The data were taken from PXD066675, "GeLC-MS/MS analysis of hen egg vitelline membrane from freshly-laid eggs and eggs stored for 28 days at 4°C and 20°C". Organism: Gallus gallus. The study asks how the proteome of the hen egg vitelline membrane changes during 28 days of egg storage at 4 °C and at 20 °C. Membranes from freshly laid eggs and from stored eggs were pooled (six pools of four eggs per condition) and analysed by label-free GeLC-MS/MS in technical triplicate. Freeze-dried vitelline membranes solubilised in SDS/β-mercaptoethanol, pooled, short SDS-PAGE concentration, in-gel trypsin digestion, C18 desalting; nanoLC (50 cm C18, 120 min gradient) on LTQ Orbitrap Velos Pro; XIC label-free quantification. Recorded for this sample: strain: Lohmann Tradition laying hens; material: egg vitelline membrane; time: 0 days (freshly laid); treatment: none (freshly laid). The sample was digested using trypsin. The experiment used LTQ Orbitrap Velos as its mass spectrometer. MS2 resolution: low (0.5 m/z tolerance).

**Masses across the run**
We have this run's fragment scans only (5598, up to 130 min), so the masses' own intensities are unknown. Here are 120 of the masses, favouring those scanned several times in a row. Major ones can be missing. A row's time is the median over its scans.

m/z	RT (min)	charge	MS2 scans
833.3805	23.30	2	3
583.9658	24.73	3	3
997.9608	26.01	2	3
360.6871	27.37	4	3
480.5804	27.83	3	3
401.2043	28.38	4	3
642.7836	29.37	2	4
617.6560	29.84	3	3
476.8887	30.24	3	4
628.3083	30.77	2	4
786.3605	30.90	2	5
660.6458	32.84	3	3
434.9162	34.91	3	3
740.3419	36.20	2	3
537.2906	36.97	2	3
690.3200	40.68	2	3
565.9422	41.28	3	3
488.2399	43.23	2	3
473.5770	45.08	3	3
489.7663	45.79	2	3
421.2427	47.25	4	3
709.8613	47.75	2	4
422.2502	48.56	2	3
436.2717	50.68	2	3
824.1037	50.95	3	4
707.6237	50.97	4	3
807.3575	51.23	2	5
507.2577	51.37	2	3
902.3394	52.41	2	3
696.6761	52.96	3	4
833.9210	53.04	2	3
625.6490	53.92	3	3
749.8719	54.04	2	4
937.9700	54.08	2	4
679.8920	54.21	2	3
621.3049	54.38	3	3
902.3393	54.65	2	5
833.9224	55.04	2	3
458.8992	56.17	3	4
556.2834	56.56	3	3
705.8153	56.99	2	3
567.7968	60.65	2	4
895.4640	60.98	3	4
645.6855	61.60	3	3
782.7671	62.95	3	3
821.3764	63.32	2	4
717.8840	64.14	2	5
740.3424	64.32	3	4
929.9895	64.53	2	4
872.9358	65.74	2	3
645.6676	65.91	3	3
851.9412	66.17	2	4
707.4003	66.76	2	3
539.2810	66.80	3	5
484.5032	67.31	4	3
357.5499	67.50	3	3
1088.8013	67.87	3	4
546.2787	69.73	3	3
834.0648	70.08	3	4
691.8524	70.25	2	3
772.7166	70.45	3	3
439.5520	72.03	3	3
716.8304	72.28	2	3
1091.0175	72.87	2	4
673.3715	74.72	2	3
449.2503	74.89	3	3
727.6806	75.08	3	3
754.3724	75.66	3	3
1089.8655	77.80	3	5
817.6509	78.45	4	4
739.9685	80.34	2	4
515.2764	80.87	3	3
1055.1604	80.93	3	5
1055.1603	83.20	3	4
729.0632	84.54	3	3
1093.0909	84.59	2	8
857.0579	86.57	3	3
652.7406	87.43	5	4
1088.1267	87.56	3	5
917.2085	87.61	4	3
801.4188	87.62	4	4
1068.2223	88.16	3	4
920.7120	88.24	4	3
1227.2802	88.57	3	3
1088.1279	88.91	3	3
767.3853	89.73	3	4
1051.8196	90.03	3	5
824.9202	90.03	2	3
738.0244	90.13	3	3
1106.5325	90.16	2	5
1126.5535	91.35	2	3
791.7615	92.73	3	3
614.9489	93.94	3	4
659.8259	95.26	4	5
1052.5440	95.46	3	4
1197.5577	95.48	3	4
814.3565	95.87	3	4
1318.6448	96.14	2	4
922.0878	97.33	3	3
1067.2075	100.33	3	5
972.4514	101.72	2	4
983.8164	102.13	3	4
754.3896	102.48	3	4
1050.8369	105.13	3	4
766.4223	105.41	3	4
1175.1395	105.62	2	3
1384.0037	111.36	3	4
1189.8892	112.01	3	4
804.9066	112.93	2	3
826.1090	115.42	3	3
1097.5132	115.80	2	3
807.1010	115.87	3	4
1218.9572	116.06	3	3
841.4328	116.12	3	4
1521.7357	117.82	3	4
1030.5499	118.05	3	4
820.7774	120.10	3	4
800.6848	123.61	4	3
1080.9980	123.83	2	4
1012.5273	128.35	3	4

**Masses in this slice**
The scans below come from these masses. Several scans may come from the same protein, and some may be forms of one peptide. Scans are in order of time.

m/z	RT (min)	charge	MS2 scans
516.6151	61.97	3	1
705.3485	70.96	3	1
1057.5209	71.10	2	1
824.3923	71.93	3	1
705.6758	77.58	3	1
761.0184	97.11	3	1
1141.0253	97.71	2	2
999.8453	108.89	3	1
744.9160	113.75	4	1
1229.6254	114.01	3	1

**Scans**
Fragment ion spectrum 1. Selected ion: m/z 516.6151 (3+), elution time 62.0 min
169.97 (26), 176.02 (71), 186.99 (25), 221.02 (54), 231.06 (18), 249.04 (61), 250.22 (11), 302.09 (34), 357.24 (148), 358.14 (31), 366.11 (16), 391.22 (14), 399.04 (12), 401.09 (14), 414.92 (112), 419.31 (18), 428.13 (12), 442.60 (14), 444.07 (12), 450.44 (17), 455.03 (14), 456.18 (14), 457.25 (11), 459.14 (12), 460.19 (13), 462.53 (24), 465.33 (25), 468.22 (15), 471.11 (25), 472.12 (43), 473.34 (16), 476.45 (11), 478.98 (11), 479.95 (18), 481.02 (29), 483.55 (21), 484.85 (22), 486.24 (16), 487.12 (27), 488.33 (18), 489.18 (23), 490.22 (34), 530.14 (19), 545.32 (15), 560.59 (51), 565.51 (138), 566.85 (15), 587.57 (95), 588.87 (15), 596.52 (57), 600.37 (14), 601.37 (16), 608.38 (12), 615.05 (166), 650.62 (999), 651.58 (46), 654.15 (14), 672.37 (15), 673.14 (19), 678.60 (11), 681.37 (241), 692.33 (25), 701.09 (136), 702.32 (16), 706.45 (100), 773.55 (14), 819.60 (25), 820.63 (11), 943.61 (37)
Proposed peptide: FTAVAETDLKDPLK (confidence 99%)
Matched peaks: 357.24 [y3] | 414.92 [y7++] | 465.33 [y8++] | 565.51 [y10++] | 615.05 [y11++] | 650.62 [y12++] | 701.09 [y13++] | 249.04 [b2] | 490.22 [b5] | 596.52 [b11++] | 302.09 [b3-H2O] | 587.57 [b11-H2O++] | 221.02 [a2] | 358.14 [y3 13C]

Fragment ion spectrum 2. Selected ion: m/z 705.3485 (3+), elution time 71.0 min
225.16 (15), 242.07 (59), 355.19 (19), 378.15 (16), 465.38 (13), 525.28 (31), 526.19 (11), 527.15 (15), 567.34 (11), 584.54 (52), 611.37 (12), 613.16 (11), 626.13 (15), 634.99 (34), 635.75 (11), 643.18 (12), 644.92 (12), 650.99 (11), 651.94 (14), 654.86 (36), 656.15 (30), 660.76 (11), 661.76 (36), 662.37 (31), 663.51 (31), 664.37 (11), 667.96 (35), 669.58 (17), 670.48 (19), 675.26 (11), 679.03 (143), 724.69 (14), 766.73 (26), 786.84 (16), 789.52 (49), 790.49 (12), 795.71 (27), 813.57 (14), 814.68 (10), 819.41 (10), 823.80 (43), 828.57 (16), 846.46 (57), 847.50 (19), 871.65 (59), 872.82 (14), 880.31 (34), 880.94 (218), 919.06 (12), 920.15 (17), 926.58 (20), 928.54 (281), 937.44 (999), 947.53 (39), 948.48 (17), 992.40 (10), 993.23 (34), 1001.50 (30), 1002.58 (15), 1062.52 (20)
Proposed peptide: LQLNNLRAEDTGTYFC(+57.02)AK (confidence 99%)
Matched peaks: 525.28 [y4] | 789.52 [y6] | 846.46 [y7] | 947.53 [y8] | 1062.52 [y9] | 937.44 [y16++] | 242.07 [b2] | 584.54 [b10++] | 634.99 [b11++] | 663.51 [b12++] | 795.71 [b14++] | 871.65 [y15-H2O++] | 526.19 [y4 13C] | 790.49 [y6 13C] | 847.50 [y7 13C] | 948.48 [y8 13C]

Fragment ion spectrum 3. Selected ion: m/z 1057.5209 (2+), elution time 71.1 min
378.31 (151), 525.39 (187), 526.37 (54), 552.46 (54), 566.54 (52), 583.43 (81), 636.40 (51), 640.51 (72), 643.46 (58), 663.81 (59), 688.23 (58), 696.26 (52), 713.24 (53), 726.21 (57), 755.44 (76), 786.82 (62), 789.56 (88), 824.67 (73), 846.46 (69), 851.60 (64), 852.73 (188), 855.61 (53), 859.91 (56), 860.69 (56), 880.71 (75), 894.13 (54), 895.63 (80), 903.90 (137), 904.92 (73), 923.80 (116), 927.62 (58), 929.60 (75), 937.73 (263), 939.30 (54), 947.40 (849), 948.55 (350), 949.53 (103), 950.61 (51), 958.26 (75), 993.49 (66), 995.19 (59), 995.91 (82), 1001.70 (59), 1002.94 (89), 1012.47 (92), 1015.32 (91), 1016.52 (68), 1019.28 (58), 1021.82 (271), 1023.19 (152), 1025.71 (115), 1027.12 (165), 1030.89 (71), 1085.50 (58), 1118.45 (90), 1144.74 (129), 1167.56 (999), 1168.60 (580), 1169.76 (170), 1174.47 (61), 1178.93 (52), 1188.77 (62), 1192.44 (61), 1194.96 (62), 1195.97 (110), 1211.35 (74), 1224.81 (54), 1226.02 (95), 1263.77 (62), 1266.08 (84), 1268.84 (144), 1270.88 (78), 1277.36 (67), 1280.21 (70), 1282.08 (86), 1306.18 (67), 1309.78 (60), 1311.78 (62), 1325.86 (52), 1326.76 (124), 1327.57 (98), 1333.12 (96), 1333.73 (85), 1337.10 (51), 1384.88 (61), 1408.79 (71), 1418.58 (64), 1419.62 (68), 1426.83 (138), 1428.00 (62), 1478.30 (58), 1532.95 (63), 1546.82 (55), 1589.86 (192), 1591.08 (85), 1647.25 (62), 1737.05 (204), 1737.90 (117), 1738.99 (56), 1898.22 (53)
Same neutral mass as scan 2, at another charge and at about the same time. Shared peaks include that scan's y4, y6, y7 and y8.
Proposed peptide: LQLNNLRAEDTGTYFC(+57.02)AK (confidence 99%)
Matched peaks: 378.31 [y3] | 525.39 [y4] | 789.56 [y6] | 846.46 [y7] | 947.40 [y8] | 880.71 [y15++] | 583.43 [b5] | 852.73 [b7] | 923.80 [b8] | 1167.56 [b10] | 1268.84 [b11] | 1325.86 [b12] | 1426.83 [b13] | 1589.86 [b14] | 1737.05 [b15] | 929.60 [y8-H2O] | 566.54 [b5-NH3] | 1408.79 [b13-H2O] | 824.67 [a7] | 895.63 [a8] | 526.37 [y4 13C] | 948.55 [y8 13C] | 1168.60 [b10 13C] | 1428.00 [b13 13C] | 1737.90 [b15 13C]

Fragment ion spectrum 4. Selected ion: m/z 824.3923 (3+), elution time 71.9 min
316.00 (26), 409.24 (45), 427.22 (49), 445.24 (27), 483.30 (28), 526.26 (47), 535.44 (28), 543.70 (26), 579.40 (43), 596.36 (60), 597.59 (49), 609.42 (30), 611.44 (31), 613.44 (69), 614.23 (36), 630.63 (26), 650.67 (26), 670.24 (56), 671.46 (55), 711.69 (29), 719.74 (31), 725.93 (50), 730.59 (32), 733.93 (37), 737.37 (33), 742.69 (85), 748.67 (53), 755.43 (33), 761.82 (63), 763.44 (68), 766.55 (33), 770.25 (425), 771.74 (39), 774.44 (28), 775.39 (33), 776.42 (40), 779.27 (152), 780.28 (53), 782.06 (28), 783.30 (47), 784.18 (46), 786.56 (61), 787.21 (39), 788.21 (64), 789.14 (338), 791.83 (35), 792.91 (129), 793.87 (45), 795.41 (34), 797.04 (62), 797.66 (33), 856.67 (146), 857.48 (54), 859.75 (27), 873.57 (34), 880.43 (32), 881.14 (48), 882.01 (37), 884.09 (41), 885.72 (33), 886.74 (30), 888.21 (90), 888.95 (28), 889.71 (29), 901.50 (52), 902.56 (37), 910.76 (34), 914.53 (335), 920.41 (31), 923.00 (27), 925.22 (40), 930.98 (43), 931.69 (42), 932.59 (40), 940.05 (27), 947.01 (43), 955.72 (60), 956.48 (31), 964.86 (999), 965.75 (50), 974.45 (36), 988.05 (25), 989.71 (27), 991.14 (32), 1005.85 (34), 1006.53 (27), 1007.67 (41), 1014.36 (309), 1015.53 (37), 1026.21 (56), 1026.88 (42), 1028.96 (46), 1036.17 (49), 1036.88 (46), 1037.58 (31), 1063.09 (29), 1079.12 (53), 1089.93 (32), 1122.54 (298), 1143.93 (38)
Proposed peptide: EVSEVTDSSAQIHWC(+57.02)APNSVVR (confidence 98%)
Matched peaks: 964.86 [y17++] | 1014.36 [y18++] | 445.24 [b4] | 856.67 [y15++ or b15-H2O++]

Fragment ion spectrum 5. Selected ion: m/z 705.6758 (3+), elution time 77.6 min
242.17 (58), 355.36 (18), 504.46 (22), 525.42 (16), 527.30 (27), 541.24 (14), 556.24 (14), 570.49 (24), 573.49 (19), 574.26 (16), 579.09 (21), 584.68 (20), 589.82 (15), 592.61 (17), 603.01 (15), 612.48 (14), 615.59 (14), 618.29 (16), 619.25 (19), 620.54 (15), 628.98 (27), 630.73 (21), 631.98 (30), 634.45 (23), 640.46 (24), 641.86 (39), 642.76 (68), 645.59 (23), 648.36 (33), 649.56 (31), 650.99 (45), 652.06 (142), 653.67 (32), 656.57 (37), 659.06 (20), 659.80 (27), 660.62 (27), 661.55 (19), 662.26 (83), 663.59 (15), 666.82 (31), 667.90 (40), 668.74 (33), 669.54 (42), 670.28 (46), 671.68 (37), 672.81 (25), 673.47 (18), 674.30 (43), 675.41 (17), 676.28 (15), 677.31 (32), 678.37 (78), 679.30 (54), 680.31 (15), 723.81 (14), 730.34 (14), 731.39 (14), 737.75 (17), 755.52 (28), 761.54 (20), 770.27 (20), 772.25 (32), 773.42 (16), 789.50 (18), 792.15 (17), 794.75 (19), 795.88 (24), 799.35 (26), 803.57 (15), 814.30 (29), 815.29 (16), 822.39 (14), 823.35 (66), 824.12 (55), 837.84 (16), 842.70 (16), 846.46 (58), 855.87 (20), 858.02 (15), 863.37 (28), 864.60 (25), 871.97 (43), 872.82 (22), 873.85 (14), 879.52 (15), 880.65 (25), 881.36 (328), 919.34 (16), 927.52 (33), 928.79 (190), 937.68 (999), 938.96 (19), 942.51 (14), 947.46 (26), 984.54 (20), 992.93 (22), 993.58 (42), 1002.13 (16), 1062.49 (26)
Relative to scan 2, the neutral mass is about 0.98 Da heavier. Recurring here: scan 2's b2, y7, y8, y9 and y16++.
Proposed peptide: LQLN(+0.98)NLRAEDTGTYFC(+57.02)AK (confidence 80%); or LQLNN(+0.98)LRAEDTGTYFC(+57.02)AK (confidence 15%)
Matched peaks for the first candidate: 846.46 [y7] | 947.46 [y8] | 1062.49 [y9] | 631.98 [y11++] | 823.35 [y14++] | 881.36 [y15++] | 937.68 [y16++] | 242.17 [b2] | 527.30 [b9++] | 662.26 [y17-H2O+++] | 928.79 [y16-H2O++ or y16-NH3++]

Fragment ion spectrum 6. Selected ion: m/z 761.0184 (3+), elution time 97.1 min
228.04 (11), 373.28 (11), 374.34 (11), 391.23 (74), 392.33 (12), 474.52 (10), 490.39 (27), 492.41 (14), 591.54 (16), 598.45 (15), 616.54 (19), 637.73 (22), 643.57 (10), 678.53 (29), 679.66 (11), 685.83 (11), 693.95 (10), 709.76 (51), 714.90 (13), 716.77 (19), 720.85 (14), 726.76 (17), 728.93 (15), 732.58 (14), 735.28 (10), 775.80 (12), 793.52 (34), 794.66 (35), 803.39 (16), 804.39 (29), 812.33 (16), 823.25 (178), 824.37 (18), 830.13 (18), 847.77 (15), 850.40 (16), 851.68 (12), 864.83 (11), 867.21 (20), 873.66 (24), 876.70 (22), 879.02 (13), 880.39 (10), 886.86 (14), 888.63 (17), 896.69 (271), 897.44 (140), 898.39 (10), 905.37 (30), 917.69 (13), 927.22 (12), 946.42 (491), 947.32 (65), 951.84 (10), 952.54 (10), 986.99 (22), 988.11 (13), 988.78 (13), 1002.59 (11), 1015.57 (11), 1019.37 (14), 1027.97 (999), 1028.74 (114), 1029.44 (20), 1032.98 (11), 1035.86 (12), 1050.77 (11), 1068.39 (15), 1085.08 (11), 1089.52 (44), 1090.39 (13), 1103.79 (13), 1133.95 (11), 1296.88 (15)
Proposed peptide: NLYVFGAVWKTEDC(+57.02)YQC(+57.02)K (confidence 99%)
Matched peaks: 873.66 [y6] | 709.76 [y10++] | 794.66 [y12++] | 823.25 [y13++] | 896.69 [y14++] | 946.42 [y15++] | 391.23 [b3] | 490.39 [b4] | 637.73 [b5] | 392.33 [b3 13C]

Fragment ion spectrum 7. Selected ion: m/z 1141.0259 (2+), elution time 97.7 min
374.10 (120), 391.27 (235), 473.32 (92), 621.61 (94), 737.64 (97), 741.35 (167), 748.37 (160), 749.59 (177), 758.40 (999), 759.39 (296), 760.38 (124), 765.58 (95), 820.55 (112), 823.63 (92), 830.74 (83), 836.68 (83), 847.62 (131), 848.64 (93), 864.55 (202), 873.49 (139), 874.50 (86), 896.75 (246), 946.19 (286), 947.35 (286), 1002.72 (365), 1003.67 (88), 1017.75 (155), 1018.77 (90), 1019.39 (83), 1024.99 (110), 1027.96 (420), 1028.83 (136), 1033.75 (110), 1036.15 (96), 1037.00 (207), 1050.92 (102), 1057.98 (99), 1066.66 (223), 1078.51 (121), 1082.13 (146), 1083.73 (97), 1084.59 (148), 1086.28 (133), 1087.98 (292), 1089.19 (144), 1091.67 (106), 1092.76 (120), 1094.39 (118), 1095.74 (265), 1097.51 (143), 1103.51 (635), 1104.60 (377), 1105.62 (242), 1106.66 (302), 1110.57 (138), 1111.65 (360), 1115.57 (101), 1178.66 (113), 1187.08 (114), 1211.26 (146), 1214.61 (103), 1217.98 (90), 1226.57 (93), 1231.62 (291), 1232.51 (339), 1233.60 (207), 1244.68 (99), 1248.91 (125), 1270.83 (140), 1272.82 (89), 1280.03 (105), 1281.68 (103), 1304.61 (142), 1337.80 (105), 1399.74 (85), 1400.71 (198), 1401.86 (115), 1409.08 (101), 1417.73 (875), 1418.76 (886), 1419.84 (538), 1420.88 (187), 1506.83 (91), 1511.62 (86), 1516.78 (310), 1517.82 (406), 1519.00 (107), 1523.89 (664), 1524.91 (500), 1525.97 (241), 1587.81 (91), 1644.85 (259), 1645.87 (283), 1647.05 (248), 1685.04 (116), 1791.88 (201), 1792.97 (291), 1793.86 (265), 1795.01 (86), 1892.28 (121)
Same neutral mass as scan 6, at another charge. Shared peaks include that scan's b3, y6, y14++ and y15++.
Proposed peptide: NLYVFGAVWKTEDC(+57.02)YQC(+57.02)K (confidence 99%)
Matched peaks: 758.40 [y5] | 873.49 [y6] | 1103.51 [y8] | 1231.62 [y9] | 1417.73 [y10] | 1516.78 [y11] | 1587.81 [y12] | 1644.85 [y13] | 1791.88 [y14] | 896.75 [y14++] | 946.19 [y15++] | 1027.96 [y16++] | 391.27 [b3] | 765.58 [b7] | 864.55 [b8] | 1178.66 [b10] | 1523.89 [b13] | 741.35 [y5-NH3] | 1214.61 [y9-NH3] | 1399.74 [y10-H2O] | 1400.71 [y10-NH3] | 473.32 [b4-NH3] | 847.62 [b8-NH3] | 1506.83 [b13-NH3] | 836.68 [a8] | 759.39 [y5 13C] | 874.50 [y6 13C] | 1104.60 [y8 13C] | 1401.86 [y10-NH3 13C] | 1418.76 [y10 13C] | 1524.91 [b13 13C] | 1645.87 [y13 13C]

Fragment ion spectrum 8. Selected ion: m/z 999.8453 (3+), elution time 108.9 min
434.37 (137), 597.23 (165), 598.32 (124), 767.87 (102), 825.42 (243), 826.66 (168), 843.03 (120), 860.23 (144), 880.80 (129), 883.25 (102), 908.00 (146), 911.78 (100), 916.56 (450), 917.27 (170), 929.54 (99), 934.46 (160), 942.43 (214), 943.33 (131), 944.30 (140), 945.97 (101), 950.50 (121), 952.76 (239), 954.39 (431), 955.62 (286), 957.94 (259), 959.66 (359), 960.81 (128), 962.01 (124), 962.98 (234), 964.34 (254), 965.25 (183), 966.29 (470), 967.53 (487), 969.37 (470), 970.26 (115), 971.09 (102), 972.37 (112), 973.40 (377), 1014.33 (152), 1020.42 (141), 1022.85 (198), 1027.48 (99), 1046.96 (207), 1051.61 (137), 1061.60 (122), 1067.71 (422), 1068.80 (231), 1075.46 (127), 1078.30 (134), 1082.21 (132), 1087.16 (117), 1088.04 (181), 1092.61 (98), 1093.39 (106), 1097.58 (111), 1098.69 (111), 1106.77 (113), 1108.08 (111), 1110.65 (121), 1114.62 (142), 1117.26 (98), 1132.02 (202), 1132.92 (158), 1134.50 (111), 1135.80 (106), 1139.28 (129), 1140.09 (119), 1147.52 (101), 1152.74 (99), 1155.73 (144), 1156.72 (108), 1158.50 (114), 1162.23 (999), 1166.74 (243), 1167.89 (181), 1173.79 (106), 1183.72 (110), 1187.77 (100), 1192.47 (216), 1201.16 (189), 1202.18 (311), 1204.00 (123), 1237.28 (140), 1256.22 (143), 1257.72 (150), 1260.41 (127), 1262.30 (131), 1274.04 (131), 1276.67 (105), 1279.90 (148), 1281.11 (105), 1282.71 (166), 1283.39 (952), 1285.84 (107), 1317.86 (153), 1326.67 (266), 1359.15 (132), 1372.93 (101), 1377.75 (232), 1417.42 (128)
Proposed peptide: TYQLLLRDQGSEEGQLVLEDIYSTAR (confidence 90%)
Matched peaks: 434.37 [y4] | 597.23 [y5] | 825.42 [y7] | 954.39 [y8] | 1067.71 [y9] | 1166.74 [y10] | 1279.90 [y11] | 860.23 [b15++] | 916.56 [b16++] | 966.29 [b17++] | 1022.85 [b18++] | 1087.16 [b19++] | 1201.16 [b21++] | 1282.71 [b22++] | 1257.72 [b11-H2O] | 1068.80 [y9 13C] | 1167.89 [y10 13C]

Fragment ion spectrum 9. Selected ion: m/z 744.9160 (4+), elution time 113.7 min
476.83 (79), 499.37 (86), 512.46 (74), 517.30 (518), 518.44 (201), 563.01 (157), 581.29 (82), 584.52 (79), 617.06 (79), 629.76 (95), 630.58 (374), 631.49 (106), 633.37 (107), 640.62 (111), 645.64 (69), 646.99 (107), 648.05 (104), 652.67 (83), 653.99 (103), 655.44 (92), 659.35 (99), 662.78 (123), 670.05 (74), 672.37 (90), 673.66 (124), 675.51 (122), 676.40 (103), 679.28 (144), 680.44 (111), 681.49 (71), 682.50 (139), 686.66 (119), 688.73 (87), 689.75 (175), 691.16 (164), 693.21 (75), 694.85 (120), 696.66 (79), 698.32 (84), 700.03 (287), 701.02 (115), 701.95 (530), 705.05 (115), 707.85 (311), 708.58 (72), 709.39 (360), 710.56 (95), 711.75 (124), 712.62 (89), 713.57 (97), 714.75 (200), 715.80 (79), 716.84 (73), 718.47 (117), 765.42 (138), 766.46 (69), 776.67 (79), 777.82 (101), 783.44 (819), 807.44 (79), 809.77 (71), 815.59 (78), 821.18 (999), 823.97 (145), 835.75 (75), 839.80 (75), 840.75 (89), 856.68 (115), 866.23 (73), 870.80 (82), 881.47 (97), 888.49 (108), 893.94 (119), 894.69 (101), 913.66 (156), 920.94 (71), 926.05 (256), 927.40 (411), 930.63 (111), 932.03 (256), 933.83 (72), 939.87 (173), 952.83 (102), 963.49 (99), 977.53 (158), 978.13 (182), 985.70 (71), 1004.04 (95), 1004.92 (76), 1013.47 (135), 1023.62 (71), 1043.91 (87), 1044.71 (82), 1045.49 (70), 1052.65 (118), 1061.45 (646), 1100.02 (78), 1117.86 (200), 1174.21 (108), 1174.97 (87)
Proposed peptide: AIIANKDILATN(+0.98)GVVHFVNELLIPDSAK (confidence 85%)
Matched peaks: 517.30 [y5] | 630.58 [y6] | 856.68 [y8] | 985.70 [y9] | 927.40 [y17++] | 977.53 [y18++] | 476.83 [b9++] | 1023.62 [b10] | 512.46 [b10++] | 563.01 [b11++] | 939.87 [b18++] | 1061.45 [b20++] | 707.85 [b20+++] | 1174.21 [b22++] | 783.44 [b22+++] | 821.18 [b23+++] | 709.39 [b7-NH3] | 518.44 [y5 13C] | 631.49 [y6 13C] | 710.56 [b7-NH3 13C]

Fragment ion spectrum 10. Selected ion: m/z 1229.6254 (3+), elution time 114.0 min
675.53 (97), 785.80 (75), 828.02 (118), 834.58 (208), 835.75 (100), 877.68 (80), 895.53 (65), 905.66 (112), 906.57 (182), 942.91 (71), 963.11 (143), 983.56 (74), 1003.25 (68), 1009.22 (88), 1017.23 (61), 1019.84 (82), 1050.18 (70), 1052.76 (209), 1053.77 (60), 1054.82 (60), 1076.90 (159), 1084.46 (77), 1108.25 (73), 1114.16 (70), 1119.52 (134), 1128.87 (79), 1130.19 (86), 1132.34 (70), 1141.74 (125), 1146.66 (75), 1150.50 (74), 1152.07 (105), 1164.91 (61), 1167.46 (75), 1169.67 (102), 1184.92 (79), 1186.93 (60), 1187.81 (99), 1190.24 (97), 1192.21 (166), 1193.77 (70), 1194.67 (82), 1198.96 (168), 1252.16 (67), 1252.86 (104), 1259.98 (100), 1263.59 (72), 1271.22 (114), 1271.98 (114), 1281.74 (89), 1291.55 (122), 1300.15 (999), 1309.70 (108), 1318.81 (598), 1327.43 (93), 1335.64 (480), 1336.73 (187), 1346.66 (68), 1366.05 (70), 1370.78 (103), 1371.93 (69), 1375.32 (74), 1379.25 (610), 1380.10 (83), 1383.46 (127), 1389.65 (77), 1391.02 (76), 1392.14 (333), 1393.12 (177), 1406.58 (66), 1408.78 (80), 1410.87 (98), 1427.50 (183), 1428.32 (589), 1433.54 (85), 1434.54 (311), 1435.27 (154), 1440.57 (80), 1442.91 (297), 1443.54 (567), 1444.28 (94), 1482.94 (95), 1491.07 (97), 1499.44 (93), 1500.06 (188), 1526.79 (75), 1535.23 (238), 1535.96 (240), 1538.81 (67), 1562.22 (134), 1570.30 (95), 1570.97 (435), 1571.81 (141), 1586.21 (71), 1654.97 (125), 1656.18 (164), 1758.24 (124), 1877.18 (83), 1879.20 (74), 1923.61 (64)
Proposed peptide: FSTLVAAIQSAGLM(+15.99)ENLNRPGTFTVFAPTNEAFR (confidence 99%)
Matched peaks: 834.58 [y7] | 905.66 [y8] | 1052.76 [y9] | 1252.86 [y11] | 1654.97 [y15] | 828.02 [y15++] | 963.11 [y17++] | 1019.84 [y18++] | 1076.90 [y19++] | 1271.22 [y22++] | 1335.64 [y24++] | 1442.91 [y26++] | 1499.44 [y27++] | 1535.23 [y28++] | 1570.30 [y29++] | 1146.66 [b12] | 1535.96 [b15] | 1877.18 [b18] | 1017.23 [b19++] | 1392.14 [b26++] | 1427.50 [b27++] | 1482.94 [y13-H2O] | 1132.34 [y20-H2O++] | 1128.87 [b12-H2O] | 1259.98 [b13 or b24-H2O++] | 835.75 [y7 13C] | 1053.77 [y9 13C]

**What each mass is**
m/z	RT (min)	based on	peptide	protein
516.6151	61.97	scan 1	FTAVAETDLKDPLK	SERPINE2
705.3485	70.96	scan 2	LQLNNLRAEDTGTYFC(+57.02)AK	Ig-like domain-containing protein (A0A8V0XL71)
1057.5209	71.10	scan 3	LQLNNLRAEDTGTYFC(+57.02)AK	Ig-like domain-containing protein (A0A8V0XL71)
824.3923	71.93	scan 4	EVSEVTDSSAQIHWC(+57.02)APNSVVR	LRRN4
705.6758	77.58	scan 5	LQLN(+0.98)NLRAEDTGTYFC(+57.02)AK (site uncertain)	Ig-like domain-containing protein (A0A8V0XL71)
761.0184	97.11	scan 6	NLYVFGAVWKTEDC(+57.02)YQC(+57.02)K	Chicken beta-microseminoprotein-like 3 (A0A8M0FGD4)
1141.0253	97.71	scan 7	NLYVFGAVWKTEDC(+57.02)YQC(+57.02)K	Chicken beta-microseminoprotein-like 3 (A0A8M0FGD4)
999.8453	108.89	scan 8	TYQLLLRDQGSEEGQLVLEDIYSTAR	LRRN4
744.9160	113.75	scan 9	AIIANKDILATN(+0.98)GVVHFVNELLIPDSAK	Transforming growth factor-beta-induced protein ig-h3 (O42390)
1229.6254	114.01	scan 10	FSTLVAAIQSAGLM(+15.99)ENLNRPGTFTVFAPTNEAFR	Transforming growth factor-beta-induced protein ig-h3 (O42390)

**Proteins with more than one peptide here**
- Scans 4 and 8: 2 peptides of Leucine rich repeat neuronal 4 (LRRN4, A0A8V0Z6Z2). These scans cover residues 656-703 of its 809 residues.
- Scans 9 and 10: 2 peptides of Transforming growth factor-beta-induced protein ig-h3 (O42390). These scans cover residues 342-369 and 507-540 of its 680 residues.